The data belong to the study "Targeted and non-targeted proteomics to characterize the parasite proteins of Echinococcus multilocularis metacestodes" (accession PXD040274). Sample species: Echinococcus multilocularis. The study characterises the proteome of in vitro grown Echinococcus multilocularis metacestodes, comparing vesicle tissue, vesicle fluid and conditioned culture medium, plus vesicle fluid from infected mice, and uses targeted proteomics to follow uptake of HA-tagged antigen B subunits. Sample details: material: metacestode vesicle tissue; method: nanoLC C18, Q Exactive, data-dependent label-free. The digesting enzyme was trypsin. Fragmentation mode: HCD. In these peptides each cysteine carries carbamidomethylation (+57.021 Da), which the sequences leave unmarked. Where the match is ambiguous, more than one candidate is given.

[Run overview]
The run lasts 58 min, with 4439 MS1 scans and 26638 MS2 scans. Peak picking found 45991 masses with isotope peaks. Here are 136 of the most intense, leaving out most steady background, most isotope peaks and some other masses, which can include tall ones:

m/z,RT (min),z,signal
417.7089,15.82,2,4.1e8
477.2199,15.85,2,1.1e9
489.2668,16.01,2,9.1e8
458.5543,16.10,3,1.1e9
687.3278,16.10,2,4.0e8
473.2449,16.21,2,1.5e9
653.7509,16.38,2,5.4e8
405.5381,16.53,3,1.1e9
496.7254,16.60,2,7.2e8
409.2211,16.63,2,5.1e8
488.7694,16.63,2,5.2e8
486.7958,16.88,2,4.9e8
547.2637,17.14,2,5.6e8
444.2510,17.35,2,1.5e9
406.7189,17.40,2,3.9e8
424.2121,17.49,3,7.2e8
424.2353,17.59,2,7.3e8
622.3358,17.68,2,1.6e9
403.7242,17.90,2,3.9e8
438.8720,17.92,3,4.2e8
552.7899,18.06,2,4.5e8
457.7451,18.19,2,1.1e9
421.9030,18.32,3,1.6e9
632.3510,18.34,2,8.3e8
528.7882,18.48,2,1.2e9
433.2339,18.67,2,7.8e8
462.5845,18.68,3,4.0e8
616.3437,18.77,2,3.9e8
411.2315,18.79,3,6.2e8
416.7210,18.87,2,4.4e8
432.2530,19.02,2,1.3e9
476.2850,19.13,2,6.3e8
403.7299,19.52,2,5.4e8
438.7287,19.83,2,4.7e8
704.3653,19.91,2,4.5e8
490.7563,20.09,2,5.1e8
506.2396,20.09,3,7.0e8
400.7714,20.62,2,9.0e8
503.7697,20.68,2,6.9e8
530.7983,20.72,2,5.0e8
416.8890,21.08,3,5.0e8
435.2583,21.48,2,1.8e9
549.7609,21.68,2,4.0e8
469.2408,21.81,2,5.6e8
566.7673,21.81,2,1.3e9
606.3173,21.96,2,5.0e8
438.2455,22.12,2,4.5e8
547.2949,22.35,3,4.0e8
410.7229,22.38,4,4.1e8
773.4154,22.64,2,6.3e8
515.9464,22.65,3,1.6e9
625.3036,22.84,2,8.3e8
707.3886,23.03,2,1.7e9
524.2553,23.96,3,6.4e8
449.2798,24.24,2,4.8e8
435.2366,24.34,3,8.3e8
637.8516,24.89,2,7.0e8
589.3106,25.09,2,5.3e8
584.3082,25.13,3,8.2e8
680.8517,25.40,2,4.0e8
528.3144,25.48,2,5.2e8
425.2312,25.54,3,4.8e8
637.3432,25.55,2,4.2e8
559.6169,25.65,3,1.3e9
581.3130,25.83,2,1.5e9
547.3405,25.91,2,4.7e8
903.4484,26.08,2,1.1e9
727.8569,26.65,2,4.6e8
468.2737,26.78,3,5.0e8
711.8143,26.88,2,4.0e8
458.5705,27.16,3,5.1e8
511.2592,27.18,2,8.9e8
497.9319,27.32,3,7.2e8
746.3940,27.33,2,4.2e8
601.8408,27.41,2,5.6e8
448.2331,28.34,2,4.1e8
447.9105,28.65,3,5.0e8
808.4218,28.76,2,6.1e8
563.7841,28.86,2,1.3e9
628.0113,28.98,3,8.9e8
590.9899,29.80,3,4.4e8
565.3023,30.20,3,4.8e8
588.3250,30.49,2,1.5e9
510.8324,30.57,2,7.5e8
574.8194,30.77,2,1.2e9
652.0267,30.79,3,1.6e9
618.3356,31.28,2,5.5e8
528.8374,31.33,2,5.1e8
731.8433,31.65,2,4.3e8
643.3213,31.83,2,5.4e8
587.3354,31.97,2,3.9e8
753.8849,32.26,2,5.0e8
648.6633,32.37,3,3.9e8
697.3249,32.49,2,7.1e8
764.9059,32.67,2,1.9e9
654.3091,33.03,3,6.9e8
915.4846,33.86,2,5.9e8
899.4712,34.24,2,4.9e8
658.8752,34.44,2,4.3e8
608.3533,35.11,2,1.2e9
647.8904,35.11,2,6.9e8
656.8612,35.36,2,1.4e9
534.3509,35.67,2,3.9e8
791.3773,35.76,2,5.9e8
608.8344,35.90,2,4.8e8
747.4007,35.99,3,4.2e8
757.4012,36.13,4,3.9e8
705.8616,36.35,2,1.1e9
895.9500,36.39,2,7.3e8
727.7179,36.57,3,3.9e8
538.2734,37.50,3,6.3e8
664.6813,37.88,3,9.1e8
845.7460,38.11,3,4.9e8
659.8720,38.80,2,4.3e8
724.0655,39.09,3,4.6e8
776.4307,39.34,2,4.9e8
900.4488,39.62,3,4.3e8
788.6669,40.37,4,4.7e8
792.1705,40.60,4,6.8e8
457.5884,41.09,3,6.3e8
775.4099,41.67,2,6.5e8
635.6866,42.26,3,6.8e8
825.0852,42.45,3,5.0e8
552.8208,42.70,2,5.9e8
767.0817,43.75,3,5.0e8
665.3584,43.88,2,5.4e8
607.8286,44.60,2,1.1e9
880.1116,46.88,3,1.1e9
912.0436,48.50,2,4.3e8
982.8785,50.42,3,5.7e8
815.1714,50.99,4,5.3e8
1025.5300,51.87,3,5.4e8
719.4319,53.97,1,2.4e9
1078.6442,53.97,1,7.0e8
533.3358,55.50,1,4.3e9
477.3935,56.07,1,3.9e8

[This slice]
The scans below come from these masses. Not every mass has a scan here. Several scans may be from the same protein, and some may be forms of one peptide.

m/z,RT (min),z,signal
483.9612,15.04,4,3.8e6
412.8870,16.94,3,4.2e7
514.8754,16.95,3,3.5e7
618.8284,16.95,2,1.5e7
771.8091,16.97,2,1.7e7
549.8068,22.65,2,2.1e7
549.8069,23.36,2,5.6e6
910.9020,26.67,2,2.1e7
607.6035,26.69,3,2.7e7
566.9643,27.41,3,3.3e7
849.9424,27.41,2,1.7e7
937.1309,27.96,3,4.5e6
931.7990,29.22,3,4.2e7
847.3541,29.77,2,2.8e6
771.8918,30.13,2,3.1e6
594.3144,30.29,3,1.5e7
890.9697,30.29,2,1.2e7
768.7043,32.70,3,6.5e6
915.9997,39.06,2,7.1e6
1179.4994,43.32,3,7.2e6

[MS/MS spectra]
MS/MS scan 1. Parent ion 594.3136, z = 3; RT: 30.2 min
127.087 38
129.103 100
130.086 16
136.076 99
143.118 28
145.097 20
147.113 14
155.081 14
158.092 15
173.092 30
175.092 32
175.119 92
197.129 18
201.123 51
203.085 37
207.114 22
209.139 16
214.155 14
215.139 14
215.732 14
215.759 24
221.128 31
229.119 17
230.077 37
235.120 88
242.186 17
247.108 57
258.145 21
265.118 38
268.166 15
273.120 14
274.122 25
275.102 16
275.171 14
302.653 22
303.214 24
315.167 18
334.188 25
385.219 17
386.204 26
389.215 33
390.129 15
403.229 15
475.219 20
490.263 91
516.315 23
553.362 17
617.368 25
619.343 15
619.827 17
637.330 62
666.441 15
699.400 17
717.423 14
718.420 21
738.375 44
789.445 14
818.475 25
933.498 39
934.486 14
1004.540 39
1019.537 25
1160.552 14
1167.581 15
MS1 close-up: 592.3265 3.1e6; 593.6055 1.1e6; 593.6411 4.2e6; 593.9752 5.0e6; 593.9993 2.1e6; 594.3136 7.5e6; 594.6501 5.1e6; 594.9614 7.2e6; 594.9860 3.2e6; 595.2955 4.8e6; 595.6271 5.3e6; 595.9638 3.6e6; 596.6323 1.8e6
Peak annotations: {"129.10": "y1-H2O", "130.09": "y1-NH3", "136.08": "Imm-Y", "147.11": "y1", "258.15": "y2-NH3", "265.12": "a2", "275.10": "b2-H2O", "275.17": "y2", "385.22": "y3-H2O", "386.20": "y3-NH3", "390.13": "b3-H2O", "403.23": "y3", "516.32": "y4", "617.37": "y5", "789.45": "y7", "1019.54": "y9"}
Likeliest peptide: EYDILKTEATTLQQK, probability 99%
Protein: Expressed conserved protein (EmuJ_000124000, A0A087VZ83)

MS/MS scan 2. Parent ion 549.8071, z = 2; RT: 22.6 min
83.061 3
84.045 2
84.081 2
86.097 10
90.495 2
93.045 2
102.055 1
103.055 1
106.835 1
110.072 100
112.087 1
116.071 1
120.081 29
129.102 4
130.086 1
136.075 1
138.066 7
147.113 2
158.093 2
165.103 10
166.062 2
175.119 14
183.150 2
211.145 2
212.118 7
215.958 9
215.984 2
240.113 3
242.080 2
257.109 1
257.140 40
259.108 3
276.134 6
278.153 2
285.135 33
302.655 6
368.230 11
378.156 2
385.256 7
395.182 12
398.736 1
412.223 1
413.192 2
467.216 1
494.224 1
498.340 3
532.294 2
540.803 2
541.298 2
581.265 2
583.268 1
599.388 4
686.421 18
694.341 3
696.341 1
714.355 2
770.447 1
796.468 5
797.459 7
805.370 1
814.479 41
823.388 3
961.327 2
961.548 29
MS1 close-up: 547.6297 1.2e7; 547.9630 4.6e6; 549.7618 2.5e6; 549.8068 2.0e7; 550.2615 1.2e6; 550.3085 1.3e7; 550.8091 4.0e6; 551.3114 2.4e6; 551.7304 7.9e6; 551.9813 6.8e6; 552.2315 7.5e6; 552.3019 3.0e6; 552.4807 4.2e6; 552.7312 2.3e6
Peak annotations: {"84.05": "Imm-Q-NH3", "86.10": "Imm-L/I", "110.07": "Imm-H", "112.09": "Imm-R-NH3", "120.08": "Imm-F", "158.09": "y1-NH3", "175.12": "y1", "183.15": "int. LP-CO", "211.15": "int. LP", "257.14": "a2", "276.13": "int. FQ", "285.14": "b2", "368.23": "y3-NH3", "385.26": "y3", "395.18": "b3-H2O", "398.74": "y7-H2O^2", "413.19": "b3", "498.34": "y4", "540.80": "parent-H2O^2", "541.30": "parent-NH3^2", "583.27": "b5-H2O", "599.39": "y5", "686.42": "y6", "696.34": "b6-H2O", "714.36": "b6", "796.47": "y7-H2O", "797.46": "y7-NH3", "814.48": "y7", "961.55": "y8"}
Likeliest peptide: HFQSTLPLR, probability 99%
Protein: Expressed conserved protein (EmuJ_000124000, A0A087VZ83)

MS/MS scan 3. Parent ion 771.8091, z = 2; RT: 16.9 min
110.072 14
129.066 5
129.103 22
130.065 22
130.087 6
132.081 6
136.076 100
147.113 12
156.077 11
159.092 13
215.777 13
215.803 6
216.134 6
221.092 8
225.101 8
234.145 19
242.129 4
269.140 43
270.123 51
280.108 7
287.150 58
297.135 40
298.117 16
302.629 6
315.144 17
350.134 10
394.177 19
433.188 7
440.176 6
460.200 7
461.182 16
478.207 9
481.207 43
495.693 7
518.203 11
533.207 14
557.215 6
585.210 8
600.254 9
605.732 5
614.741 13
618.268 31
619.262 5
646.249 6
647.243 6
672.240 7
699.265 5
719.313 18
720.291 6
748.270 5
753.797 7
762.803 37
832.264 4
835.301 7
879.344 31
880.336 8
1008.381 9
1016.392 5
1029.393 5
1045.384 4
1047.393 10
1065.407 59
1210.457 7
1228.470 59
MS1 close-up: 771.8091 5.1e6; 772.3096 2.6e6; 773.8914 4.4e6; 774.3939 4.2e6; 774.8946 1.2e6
Peak annotations: {"110.07": "Imm-H", "129.10": "y1-H2O", "130.09": "y1-NH3", "136.08": "Imm-Y", "147.11": "y1", "159.09": "Imm-W", "216.13": "y2-H2O", "221.09": "int. YG", "234.15": "y2", "287.15": "a2", "297.14": "b2-H2O", "298.12": "b2-NH3", "315.14": "b2", "350.13": "int. YGE", "394.18": "y3", "440.18": "y7^2", "460.20": "b3-H2O", "461.18": "b3-NH3", "478.21": "b3", "481.21": "y4", "495.69": "y8-H2O^2", "518.20": "b4-NH3", "533.21": "y9^2", "600.25": "y5-H2O", "605.73": "y10-H2O^2", "614.74": "y10^2", "618.27": "y5", "647.24": "b5-NH3", "699.27": "y11-NH3^2", "719.31": "y6", "762.80": "parent-H2O^2", "879.34": "y7", "1008.38": "y8", "1045.38": "b8-NH3", "1047.39": "y9-H2O", "1065.41": "y9", "1210.46": "y10-H2O", "1228.47": "y10"}
Likeliest peptide: QWYGECTHSCSK, probability 99%
Protein: Expressed conserved protein (EmuJ_000124000, A0A087VZ83)

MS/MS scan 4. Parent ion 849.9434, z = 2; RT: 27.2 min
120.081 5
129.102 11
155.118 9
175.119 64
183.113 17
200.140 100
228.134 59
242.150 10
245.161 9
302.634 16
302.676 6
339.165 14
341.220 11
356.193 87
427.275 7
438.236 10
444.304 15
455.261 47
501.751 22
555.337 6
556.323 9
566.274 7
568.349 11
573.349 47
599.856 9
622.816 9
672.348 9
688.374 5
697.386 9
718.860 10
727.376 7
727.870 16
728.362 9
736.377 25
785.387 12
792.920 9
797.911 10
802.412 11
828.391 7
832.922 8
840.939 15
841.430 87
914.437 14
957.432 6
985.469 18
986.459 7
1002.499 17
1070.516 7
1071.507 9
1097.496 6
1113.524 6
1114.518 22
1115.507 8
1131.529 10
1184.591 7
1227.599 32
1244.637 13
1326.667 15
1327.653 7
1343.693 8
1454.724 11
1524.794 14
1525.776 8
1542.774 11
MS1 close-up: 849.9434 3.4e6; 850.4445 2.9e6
Peak annotations: {"175.12": "y1", "200.14": "a2", "228.13": "b2", "242.15": "int. IQ", "339.17": "b3-NH3", "341.22": "int. IQV", "356.19": "b3", "427.28": "y3-NH3", "438.24": "b4-NH3", "444.30": "y3", "455.26": "b4", "501.75": "y8^2", "555.34": "y4-H2O", "556.32": "y4-NH3", "566.27": "y9^2", "568.35": "b5", "573.35": "y4", "622.82": "y10^2", "672.35": "y11^2", "688.37": "y5", "697.39": "b6", "727.38": "y12-H2O^2", "727.87": "y12-NH3^2", "736.38": "y12^2", "785.39": "y6-NH3", "792.92": "y13^2", "802.41": "y6", "840.94": "parent-H2O^2", "841.43": "parent-NH3^2", "914.44": "y7-NH3", "985.47": "y8-NH3", "1002.50": "y8", "1113.52": "y9-H2O", "1114.52": "y9-NH3", "1131.53": "y9", "1227.60": "y10-NH3", "1244.64": "y10", "1326.67": "y11-NH3", "1343.69": "y11", "1454.72": "y12-NH3"}
Likeliest peptide: NIQVLEAENDELRR, probability 99%
Protein: Expressed conserved protein (EmuJ_000124000, A0A087VZ83)

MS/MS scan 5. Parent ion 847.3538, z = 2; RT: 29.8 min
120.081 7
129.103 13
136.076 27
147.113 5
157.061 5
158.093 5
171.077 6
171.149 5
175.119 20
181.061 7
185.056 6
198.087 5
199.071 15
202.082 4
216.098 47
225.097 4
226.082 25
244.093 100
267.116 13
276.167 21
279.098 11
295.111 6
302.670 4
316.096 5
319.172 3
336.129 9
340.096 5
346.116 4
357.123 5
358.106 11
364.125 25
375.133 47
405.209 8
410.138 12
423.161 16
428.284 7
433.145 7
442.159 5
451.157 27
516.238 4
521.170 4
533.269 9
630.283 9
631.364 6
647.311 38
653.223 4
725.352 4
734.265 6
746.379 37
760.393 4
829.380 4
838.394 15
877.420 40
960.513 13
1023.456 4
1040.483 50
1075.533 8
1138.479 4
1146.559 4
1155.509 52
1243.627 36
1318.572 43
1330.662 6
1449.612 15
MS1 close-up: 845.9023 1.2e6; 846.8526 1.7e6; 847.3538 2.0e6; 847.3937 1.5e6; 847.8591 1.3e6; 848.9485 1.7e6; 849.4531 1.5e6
Peak annotations: {"136.08": "Imm-Y", "158.09": "y1-NH3", "175.12": "y1", "216.10": "a2", "226.08": "b2-H2O", "244.09": "b2", "267.12": "int. MY-CO", "276.17": "y2", "279.10": "int. YD", "295.11": "int. MY", "357.12": "b3-H2O", "358.11": "b3-NH3", "375.13": "b3", "405.21": "y3", "410.14": "int. MYD", "442.16": "int. YDY", "516.24": "y4-NH3", "521.17": "b4-NH3", "533.27": "y4", "630.28": "y5-NH3", "647.31": "y5", "653.22": "b5", "746.38": "y6", "877.42": "y7", "1023.46": "y8-NH3", "1040.48": "y8", "1138.48": "y9-NH3", "1155.51": "y9", "1318.57": "y10", "1449.61": "y11"}
Likeliest peptide: NEMYDYMVNQETR isolated at M+1, probability 99%
Protein: Expressed conserved protein (EmuJ_000124000, A0A087VZ83)

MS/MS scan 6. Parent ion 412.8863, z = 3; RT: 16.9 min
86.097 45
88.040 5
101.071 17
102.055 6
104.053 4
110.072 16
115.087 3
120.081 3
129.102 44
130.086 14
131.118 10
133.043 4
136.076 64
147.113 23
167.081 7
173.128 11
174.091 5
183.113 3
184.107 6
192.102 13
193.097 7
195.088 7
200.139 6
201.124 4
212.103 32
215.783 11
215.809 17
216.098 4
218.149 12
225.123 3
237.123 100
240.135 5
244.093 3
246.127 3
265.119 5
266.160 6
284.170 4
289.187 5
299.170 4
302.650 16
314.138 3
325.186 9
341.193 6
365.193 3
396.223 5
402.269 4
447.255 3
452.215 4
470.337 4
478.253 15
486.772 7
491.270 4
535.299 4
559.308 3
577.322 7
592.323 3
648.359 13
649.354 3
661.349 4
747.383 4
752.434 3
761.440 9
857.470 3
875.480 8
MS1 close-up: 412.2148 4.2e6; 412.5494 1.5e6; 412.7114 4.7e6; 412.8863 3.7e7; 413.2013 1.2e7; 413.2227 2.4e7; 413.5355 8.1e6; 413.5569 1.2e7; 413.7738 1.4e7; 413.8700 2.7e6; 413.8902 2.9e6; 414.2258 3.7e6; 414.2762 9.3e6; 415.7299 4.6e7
Peak annotations: {"86.10": "Imm-L/I", "110.07": "Imm-H", "129.10": "y1-H2O", "130.09": "y1-NH3", "136.08": "Imm-Y", "147.11": "y1", "184.11": "int. PN-CO", "195.09": "int. HG", "212.10": "int. PN", "237.12": "a2", "265.12": "b2", "266.16": "y2-H2O", "284.17": "y2", "299.17": "int. NLA", "325.19": "int. PNL", "341.19": "y3", "365.19": "int. AVHG", "396.22": "int. PNLA", "478.25": "y4", "486.77": "y9^2", "577.32": "y5", "648.36": "y6", "761.44": "y7", "875.48": "y8"}
Likeliest peptide: TYPNLAVHGHK, probability 99%
Protein: Expressed conserved protein (EmuJ_000124000, A0A087VZ83)

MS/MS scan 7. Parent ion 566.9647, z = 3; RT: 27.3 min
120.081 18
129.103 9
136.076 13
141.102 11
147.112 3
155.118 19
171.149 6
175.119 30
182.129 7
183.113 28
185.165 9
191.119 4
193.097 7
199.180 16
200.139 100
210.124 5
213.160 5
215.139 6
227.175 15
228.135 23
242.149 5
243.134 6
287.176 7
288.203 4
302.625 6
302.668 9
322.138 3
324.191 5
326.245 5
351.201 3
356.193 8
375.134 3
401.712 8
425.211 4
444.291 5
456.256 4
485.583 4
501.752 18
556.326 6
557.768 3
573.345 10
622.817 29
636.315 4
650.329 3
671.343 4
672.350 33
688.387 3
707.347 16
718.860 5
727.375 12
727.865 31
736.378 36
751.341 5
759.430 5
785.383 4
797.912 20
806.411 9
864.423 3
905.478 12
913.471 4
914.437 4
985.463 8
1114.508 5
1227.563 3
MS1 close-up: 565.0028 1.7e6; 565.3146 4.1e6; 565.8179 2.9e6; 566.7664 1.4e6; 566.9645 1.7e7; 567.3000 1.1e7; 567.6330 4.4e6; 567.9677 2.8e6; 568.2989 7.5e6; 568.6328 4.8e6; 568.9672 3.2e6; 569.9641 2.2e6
Same neutral mass as scan 4, in a different charge state and at about the same time. Shared peaks include scan 4's b2, b3, y1, y4, y8^2, y10^2, y11^2 and y12^2.
Peak annotations: {"175.12": "y1", "185.17": "int. VL-CO", "200.14": "a2", "210.12": "b2-H2O", "213.16": "int. VL", "215.14": "int. LE-CO", "228.14": "b2", "242.15": "int. IQ", "243.13": "int. LE", "287.18": "y4^2", "356.19": "b3", "401.71": "y6^2", "501.75": "y8^2", "556.33": "y4-NH3", "557.77": "y9-NH3^2", "573.35": "y4", "622.82": "y10^2", "671.34": "y5-NH3", "672.35": "y11^2", "727.38": "y12-H2O^2", "727.87": "y12-NH3^2", "736.38": "y12^2", "785.38": "y6-NH3", "914.44": "y7-NH3", "985.46": "y8-NH3", "1114.51": "y9-NH3"}
Likeliest peptide: NIQVLEAENDELRR, probability 99%
Protein: Expressed conserved protein (EmuJ_000124000, A0A087VZ83)

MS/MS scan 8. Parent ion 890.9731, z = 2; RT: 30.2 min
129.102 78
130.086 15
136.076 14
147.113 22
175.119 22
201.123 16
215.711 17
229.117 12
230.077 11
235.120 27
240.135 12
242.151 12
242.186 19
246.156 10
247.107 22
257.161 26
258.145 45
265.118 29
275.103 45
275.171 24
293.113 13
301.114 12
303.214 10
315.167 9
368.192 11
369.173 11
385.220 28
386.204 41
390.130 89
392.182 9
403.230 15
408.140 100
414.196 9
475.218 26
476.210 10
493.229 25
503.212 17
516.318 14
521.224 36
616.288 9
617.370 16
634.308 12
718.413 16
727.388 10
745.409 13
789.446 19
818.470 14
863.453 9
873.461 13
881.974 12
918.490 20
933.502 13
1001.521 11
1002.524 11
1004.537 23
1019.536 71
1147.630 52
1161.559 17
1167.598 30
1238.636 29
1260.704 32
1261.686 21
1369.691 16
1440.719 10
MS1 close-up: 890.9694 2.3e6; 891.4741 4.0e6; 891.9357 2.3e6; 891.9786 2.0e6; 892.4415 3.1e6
The same neutral mass as scan 1, in a different charge state and at about the same time. The peaks in common include scan 1's y1, y2, y3, y4, y7 and y9.
Peak annotations: {"129.10": "y1-H2O", "130.09": "y1-NH3", "136.08": "Imm-Y", "147.11": "y1", "201.12": "int. DI-CO", "229.12": "int. DI", "242.15": "int. LQ", "242.19": "int. LK", "257.16": "y2-H2O", "258.15": "y2-NH3", "265.12": "a2", "275.10": "b2-H2O", "275.17": "y2", "293.11": "b2", "385.22": "y3-H2O", "386.20": "y3-NH3", "390.13": "b3-H2O", "392.18": "int. YDI", "403.23": "y3", "408.14": "b3", "493.23": "a4", "503.21": "b4-H2O", "516.32": "y4", "521.22": "b4", "634.31": "b5", "718.41": "y6", "789.45": "y7", "863.45": "b7", "918.49": "y8", "1001.52": "y9-H2O", "1002.52": "y9-H2O+i", "1019.54": "y9", "1147.63": "y10", "1260.70": "y11"}
Likeliest peptide: EYDILKTEATTLQQK, probability 99%
Protein: Expressed conserved protein (EmuJ_000124000, A0A087VZ83)

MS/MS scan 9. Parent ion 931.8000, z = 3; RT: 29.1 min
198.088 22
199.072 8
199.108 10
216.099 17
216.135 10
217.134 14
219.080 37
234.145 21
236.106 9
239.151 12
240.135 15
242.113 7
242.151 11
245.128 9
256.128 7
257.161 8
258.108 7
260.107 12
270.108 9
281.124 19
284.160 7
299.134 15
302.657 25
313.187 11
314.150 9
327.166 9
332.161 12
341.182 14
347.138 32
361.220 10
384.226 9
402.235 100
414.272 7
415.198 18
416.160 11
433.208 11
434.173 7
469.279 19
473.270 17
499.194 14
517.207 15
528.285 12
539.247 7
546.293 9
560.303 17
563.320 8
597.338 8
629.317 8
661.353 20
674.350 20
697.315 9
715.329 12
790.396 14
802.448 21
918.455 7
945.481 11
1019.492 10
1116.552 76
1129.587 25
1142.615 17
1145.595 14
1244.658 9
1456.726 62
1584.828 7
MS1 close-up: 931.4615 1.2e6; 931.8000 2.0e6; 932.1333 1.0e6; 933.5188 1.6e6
Peak annotations: {"198.09": "int. QS-H2O", "199.11": "int. TP", "216.10": "int. QS", "216.14": "y2-H2O", "217.13": "int. PF-CO", "219.08": "b2", "234.15": "y2", "240.14": "int. APA", "242.11": "int. PSG", "242.15": "int. LQ", "245.13": "int. PF", "256.13": "int. SAP", "257.16": "int. QK", "258.11": "int. QE", "260.11": "int. MQ", "313.19": "int. KPS", "314.15": "int. PFS-H2O", "327.17": "int. PTQ", "332.16": "int. PFS", "341.18": "int. PSGV", "347.14": "b3", "384.23": "y4-H2O", "402.24": "y4", "416.16": "b4-H2O", "433.21": "int. STPF", "434.17": "b4", "473.27": "y5", "517.21": "b5-H2O", "546.29": "int. PFSTL", "560.30": "y6", "661.35": "y7", "674.35": "int. PFSTLQ", "790.40": "y8", "918.46": "y9", "1019.49": "y10", "1116.55": "y11", "1129.59": "y22^2", "1456.73": "y15", "1584.83": "y16"}
Likeliest peptide: SMQSTPFSTLQKPSGVPTQETSAPASK isolated at M+1, probability 99%
Protein: Expressed conserved protein (EmuJ_000124000, A0A087VZ83)

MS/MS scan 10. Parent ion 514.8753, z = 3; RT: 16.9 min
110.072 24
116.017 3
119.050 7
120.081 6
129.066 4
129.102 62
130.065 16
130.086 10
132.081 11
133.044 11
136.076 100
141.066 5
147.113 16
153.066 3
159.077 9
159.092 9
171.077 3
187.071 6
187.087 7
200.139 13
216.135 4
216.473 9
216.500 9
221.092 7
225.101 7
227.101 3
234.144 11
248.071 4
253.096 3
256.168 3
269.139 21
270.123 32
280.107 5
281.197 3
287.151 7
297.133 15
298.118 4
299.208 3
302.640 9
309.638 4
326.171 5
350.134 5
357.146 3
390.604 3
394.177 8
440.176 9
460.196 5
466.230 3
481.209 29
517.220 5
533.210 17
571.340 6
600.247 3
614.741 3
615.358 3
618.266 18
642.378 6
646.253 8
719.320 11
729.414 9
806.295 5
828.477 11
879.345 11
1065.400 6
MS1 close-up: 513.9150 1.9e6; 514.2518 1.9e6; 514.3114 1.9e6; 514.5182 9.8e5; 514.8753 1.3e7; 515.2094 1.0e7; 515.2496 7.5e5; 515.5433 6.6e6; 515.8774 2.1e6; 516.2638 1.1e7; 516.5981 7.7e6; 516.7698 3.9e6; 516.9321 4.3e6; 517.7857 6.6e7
Same neutral mass as scan 3, at another charge and at about the same time. Recurring here: scan 3's y4, y5, y6, y7, y7^2, y9, y9^2 and y10^2.
Peak annotations: {"110.07": "Imm-H", "129.10": "y1-H2O", "130.09": "y1-NH3", "133.04": "Imm-C(cam)", "136.08": "Imm-Y", "147.11": "y1", "159.08": "int. GE-CO", "159.09": "Imm-W", "187.07": "int. GE", "216.14": "y2-H2O", "221.09": "int. YG", "234.14": "y2", "248.07": "int. SC", "287.15": "a2", "297.13": "b2-H2O", "298.12": "b2-NH3", "309.64": "y5^2", "350.13": "int. YGE", "394.18": "y3", "440.18": "y7^2", "460.20": "b3-H2O", "481.21": "y4", "517.22": "b4-H2O", "533.21": "y9^2", "614.74": "y10^2", "618.27": "y5", "719.32": "y6", "806.30": "b6-H2O", "879.35": "y7", "1065.40": "y9"}
Likeliest peptide: QWYGECTHSCSK, probability 99%
Protein: Expressed conserved protein (EmuJ_000124000, A0A087VZ83)

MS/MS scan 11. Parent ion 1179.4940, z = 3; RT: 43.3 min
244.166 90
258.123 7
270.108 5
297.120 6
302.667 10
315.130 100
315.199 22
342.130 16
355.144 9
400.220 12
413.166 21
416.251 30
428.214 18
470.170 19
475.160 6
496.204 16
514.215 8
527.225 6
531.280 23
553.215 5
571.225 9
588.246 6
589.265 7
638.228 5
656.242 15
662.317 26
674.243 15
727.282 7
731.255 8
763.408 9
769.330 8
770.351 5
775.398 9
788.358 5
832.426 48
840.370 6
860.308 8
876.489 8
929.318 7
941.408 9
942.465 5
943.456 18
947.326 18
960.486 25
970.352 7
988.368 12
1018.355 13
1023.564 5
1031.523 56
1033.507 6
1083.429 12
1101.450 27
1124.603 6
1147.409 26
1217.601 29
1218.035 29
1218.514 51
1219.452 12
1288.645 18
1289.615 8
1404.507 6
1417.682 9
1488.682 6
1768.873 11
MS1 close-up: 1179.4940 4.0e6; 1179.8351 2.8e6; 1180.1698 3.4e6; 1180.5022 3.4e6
Peak annotations: {"244.17": "y2", "258.12": "int. AW", "297.12": "b3-H2O", "315.13": "b3", "315.20": "y3", "342.13": "int. PDE", "355.14": "int. CPP", "400.22": "a4", "413.17": "int. PDEA", "416.25": "y4", "428.21": "b4", "470.17": "int. PPCD", "514.22": "int. PDEAT", "531.28": "y5", "662.32": "y6", "674.24": "int. PDEATC", "769.33": "b7", "775.40": "y7", "832.43": "y8", "840.37": "b8", "941.41": "b9", "942.47": "y9-H2O", "943.46": "y9-NH3", "960.49": "y9", "1031.52": "y10", "1083.43": "b10-H2O", "1101.45": "b10", "1217.60": "y11", "1218.04": "y22^2", "1288.65": "y12", "1417.68": "y13"}
Likeliest peptide: GEQIPDEATCPPCDTCSEAEAWAQGLMDTAPK isolated at M+1, probability 99%
Protein: Expressed conserved protein (EmuJ_000124000, A0A087VZ83)

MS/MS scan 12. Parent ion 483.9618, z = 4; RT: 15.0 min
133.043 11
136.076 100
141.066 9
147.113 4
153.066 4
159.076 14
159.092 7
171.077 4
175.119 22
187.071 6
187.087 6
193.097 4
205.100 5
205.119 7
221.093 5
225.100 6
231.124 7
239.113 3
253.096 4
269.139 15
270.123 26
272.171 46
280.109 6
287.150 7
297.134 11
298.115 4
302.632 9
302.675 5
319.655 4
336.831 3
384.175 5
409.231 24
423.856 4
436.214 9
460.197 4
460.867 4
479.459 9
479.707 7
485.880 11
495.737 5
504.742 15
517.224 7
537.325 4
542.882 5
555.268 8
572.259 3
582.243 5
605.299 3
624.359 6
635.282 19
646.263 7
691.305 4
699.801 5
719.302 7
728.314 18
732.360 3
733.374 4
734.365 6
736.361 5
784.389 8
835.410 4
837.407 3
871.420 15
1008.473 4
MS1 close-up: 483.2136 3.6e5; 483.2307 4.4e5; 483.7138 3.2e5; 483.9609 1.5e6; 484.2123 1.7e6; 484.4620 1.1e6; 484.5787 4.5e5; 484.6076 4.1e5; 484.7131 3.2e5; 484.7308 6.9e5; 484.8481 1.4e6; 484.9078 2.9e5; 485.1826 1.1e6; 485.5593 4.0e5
Against scan 10, this peptide measures about 390.21 Da heavier. Moved by the same mass: that scan's y1 to 537.33 (y4 here), y2 to 624.36 (y5 here), y3 to 784.39 (y6 here), y4 to 871.42 (y7 here), y5 to 1008.47 (y8 here).
Peak annotations: {"133.04": "Imm-C(cam)", "136.08": "Imm-Y", "159.08": "int. GE-CO", "159.09": "Imm-W", "175.12": "y1", "187.07": "int. GE", "193.10": "int. YG-CO", "205.12": "y3^2", "221.09": "int. YG", "225.10": "int. HS", "239.11": "int. TH", "272.17": "y2", "287.15": "a2", "297.13": "b2-H2O", "298.12": "b2-NH3", "336.83": "y8^3", "409.23": "y3", "423.86": "y10^3", "436.21": "y7^2", "460.20": "b3-H2O", "479.46": "parent-H2O^4", "479.71": "parent-NH3^4", "485.88": "y12^3", "495.74": "y8-H2O^2", "504.74": "y8^2", "517.22": "b4-H2O", "537.33": "y4", "555.27": "y9^2", "624.36": "y5", "635.28": "y10^2", "646.26": "b5-H2O", "699.80": "y11^2", "719.30": "y12-H2O^2", "728.31": "y12^2", "784.39": "y6", "871.42": "y7", "1008.47": "y8"}
Likeliest peptide: QWYGECTHSCSKHPR, probability 99%
Protein: Expressed conserved protein (EmuJ_000124000, A0A087VZ83)

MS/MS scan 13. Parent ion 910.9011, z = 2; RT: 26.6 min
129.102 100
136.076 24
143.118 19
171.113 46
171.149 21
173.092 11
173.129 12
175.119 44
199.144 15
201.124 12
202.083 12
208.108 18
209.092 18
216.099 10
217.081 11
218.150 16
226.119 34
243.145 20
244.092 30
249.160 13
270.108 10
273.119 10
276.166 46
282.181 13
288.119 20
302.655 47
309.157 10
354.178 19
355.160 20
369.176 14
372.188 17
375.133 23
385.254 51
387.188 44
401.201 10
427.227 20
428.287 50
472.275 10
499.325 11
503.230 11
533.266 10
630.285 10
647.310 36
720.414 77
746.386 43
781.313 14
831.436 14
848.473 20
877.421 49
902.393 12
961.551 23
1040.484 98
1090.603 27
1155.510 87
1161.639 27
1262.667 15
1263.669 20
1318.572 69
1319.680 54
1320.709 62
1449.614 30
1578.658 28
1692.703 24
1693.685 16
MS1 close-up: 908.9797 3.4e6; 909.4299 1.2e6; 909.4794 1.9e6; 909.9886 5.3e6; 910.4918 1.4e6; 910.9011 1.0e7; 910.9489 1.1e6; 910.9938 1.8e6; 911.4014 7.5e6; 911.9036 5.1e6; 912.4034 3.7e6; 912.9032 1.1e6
Peak annotations: {"136.08": "Imm-Y", "175.12": "y1", "216.10": "int. NE-CO", "226.12": "b2-NH3", "243.15": "b2", "244.09": "int. NE", "276.17": "y2", "354.18": "b3-H2O", "355.16": "b3-NH3", "372.19": "b3", "375.13": "int. NEM", "503.23": "b4", "533.27": "y4", "630.29": "y5-NH3", "647.31": "y5", "746.39": "y6", "781.31": "b6", "877.42": "y7", "902.39": "parent-NH3^2", "1040.48": "y8", "1155.51": "y9", "1318.57": "y10", "1449.61": "y11", "1578.66": "y12", "1692.70": "y13"}
Likeliest peptide: KNEMYDYMVNQETR, probability 99%
Protein: Expressed conserved protein (EmuJ_000124000, A0A087VZ83)
Probably co-isolated: VATDIGTAELQPTHPIR (2+), giving b2 171.11, y3 385.25, b4 387.19, y6 720.41, y7 848.47, y9 1090.60, y10 1161.64

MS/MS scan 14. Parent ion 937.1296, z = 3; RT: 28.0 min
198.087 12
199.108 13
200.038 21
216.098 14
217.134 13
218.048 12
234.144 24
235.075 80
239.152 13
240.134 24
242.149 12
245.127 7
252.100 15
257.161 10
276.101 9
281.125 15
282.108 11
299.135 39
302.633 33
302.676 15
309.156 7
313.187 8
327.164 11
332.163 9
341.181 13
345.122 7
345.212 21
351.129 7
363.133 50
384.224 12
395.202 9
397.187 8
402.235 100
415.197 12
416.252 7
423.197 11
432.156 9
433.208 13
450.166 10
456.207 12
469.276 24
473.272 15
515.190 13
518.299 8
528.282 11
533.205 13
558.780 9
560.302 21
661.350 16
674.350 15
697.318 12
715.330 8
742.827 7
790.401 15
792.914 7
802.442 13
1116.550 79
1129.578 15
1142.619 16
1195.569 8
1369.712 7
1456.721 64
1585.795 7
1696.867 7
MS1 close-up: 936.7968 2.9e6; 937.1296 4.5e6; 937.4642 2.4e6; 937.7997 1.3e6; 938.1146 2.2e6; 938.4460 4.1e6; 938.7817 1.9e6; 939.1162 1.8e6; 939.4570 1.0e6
Peak annotations: {"198.09": "int. QS-H2O", "199.11": "int. TP", "216.10": "int. QS", "217.13": "int. PF-CO", "234.14": "y2", "235.08": "b2", "240.13": "int. APA", "242.15": "int. LQ", "245.13": "int. PF", "257.16": "int. QK", "276.10": "int. M(+15.99)Q", "299.14": "b3-CH4SO", "309.16": "int. PTQ-H2O", "313.19": "int. KPS", "327.16": "int. PTQ", "332.16": "int. PFS", "341.18": "int. PSGV", "345.12": "b3-H2O", "363.13": "b3", "384.22": "y4-H2O", "402.24": "y4", "432.16": "b4-H2O", "433.21": "int. STPF", "450.17": "b4", "456.21": "int. PTQE", "473.27": "y5", "533.21": "b5-H2O", "558.78": "y11^2", "560.30": "y6", "661.35": "y7", "674.35": "int. PFSTLQ", "790.40": "y8", "792.91": "y16^2", "1116.55": "y11", "1129.58": "y22^2", "1195.57": "b23-NH3^2", "1456.72": "y15"}
Likeliest peptide: SM(+15.99)QSTPFSTLQKPSGVPTQETSAPASK isolated at M+1, probability 99%
Protein: Expressed conserved protein (EmuJ_000124000, A0A087VZ83)

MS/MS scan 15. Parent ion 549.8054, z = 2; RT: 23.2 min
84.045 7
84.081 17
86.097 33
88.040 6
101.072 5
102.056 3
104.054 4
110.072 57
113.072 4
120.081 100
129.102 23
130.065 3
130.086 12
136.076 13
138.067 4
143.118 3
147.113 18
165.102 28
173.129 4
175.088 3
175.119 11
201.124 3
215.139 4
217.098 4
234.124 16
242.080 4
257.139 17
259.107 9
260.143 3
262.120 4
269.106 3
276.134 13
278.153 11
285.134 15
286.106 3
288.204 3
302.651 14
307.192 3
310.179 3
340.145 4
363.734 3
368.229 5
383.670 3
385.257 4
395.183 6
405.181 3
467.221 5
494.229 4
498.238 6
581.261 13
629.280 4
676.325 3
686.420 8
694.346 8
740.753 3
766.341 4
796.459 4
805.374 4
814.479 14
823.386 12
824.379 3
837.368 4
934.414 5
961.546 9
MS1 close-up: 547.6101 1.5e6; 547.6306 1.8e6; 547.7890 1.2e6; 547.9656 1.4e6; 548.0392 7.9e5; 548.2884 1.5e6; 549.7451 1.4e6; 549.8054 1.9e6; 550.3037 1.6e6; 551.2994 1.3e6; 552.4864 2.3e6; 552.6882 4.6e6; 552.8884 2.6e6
The same precursor as scan 2. Recurring here: scan 2's b2, y1, y3, y6, y7 and y8.
Peak annotations: {"84.05": "Imm-Q-NH3", "86.10": "Imm-L/I", "101.07": "Imm-Q", "110.07": "Imm-H", "120.08": "Imm-F", "175.12": "y1", "215.14": "int. TL", "257.14": "a2", "276.13": "int. FQ", "285.13": "b2", "288.20": "y2", "368.23": "y3-NH3", "385.26": "y3", "395.18": "b3-H2O", "686.42": "y6", "814.48": "y7", "961.55": "y8"}
Likeliest peptide: HFQSTLPLR, probability 99%
Protein: Expressed conserved protein (EmuJ_000124000, A0A087VZ83)

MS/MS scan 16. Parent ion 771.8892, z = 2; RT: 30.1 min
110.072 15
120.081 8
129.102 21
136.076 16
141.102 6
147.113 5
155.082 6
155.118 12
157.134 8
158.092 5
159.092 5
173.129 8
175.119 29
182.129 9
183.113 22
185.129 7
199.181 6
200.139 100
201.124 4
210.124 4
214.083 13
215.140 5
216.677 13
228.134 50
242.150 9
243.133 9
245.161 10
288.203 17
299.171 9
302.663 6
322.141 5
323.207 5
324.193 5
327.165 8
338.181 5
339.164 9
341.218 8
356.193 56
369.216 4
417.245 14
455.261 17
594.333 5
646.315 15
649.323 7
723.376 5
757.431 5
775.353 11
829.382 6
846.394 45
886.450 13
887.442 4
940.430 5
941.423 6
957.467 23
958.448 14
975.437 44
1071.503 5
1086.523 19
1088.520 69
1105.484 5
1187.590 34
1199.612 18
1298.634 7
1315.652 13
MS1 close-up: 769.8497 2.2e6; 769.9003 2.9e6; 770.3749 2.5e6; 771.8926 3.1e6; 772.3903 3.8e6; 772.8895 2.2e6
Compared with scan 4, this peptide measures about 156.11 Da lighter. Shared peaks include that scan's b2, b3, b4 and y1. Shifted by that mass: that scan's y3 to 288.20 (y2 here), y4 to 417.25 (y3 here), y6 to 646.32 (y5 here), y8 to 846.39 (y7 here), y9 to 975.44 (y8 here).
Peak annotations: {"158.09": "y1-NH3", "175.12": "y1", "200.14": "a2", "210.12": "b2-H2O", "215.14": "int. LE-CO", "228.13": "b2", "242.15": "int. IQ", "243.13": "int. LE", "288.20": "y2", "338.18": "b3-H2O", "339.16": "b3-NH3", "341.22": "int. IQV", "356.19": "b3", "417.25": "y3", "455.26": "b4", "646.32": "y5", "649.32": "y11-H2O^2", "775.35": "y6", "846.39": "y7", "975.44": "y8", "1071.50": "y9-NH3", "1088.52": "y9", "1187.59": "y10", "1315.65": "y11"}
Likeliest peptide: NIQVLEAENDELR, probability 99%
Protein: Expressed conserved protein (EmuJ_000124000, A0A087VZ83)

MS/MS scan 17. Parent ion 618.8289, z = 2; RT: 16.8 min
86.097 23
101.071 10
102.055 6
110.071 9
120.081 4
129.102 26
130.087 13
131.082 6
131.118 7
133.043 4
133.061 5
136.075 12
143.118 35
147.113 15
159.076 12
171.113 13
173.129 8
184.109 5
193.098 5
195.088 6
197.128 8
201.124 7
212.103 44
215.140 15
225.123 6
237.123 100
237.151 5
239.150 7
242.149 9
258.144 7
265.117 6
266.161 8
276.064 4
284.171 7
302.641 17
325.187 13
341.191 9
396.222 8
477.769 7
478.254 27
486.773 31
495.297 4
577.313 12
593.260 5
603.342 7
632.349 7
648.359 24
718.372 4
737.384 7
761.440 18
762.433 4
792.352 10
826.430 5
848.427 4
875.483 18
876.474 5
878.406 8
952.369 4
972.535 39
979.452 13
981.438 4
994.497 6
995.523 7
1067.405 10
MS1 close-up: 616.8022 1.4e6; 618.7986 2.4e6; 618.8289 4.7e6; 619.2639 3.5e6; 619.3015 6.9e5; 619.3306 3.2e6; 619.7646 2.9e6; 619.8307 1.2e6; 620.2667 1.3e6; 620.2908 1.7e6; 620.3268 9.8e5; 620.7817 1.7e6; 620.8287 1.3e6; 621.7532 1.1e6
Same neutral mass as scan 6, at another charge and at about the same time. Shared peaks include scan 6's y2, y3, y4, y5, y6, y7, y8 and y9^2.
Peak annotations: {"86.10": "Imm-L/I", "110.07": "Imm-H", "129.10": "y1-H2O", "130.09": "y1-NH3", "136.08": "Imm-Y", "143.12": "int. AV-CO", "147.11": "y1", "171.11": "int. AV", "184.11": "int. PN-CO", "195.09": "int. HG", "212.10": "int. PN", "237.12": "a2", "265.12": "b2", "266.16": "y2-H2O", "284.17": "y2", "325.19": "int. PNL", "341.19": "y3", "396.22": "int. PNLA", "478.25": "y4", "486.77": "y9^2", "577.31": "y5", "632.35": "int. PNLAVH", "648.36": "y6", "761.44": "y7", "875.48": "y8", "972.54": "y9"}
Likeliest peptide: TYPNLAVHGHK, probability 99%
Protein: Expressed conserved protein (EmuJ_000124000, A0A087VZ83)

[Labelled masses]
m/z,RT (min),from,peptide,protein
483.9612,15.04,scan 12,QWYGECTHSCSKHPR,Expressed conserved protein (A0A087VZ83)
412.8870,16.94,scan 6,TYPNLAVHGHK,Expressed conserved protein (A0A087VZ83)
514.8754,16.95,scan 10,QWYGECTHSCSK,Expressed conserved protein (A0A087VZ83)
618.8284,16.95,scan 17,TYPNLAVHGHK,Expressed conserved protein (A0A087VZ83)
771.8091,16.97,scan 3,QWYGECTHSCSK,Expressed conserved protein (A0A087VZ83)
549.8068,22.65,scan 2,HFQSTLPLR,Expressed conserved protein (A0A087VZ83)
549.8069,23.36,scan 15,HFQSTLPLR,Expressed conserved protein (A0A087VZ83)
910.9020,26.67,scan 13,KNEMYDYMVNQETR,Expressed conserved protein (A0A087VZ83)
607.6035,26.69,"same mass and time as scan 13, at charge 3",KNEMYDYMVNQETR,Expressed conserved protein (A0A087VZ83)
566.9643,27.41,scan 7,NIQVLEAENDELRR,Expressed conserved protein (A0A087VZ83)
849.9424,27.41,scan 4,NIQVLEAENDELRR,Expressed conserved protein (A0A087VZ83)
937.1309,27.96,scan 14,SM(+15.99)QSTPFSTLQKPSGVPTQETSAPASK isolated at M+1,Expressed conserved protein (A0A087VZ83)
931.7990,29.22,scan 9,SMQSTPFSTLQKPSGVPTQETSAPASK isolated at M+1,Expressed conserved protein (A0A087VZ83)
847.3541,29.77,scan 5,NEMYDYMVNQETR isolated at M+1,Expressed conserved protein (A0A087VZ83)
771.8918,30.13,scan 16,NIQVLEAENDELR,Expressed conserved protein (A0A087VZ83)
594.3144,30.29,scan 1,EYDILKTEATTLQQK,Expressed conserved protein (A0A087VZ83)
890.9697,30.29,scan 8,EYDILKTEATTLQQK,Expressed conserved protein (A0A087VZ83)
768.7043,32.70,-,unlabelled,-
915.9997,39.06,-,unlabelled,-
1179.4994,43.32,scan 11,GEQIPDEATCPPCDTCSEAEAWAQGLMDTAPK isolated at M+1,Expressed conserved protein (A0A087VZ83)

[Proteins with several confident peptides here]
- Scans 1, 2, 3, 4, 5, 6, 7, 8, 9, 10, 11, 12, 13, 14, 15, 16 and 17: 11 peptides of Expressed conserved protein (EmuJ_000124000, A0A087VZ83). These scans cover residues 62-90, 97-110, 120-177, 185-193 and 201-227 of its 229 residues.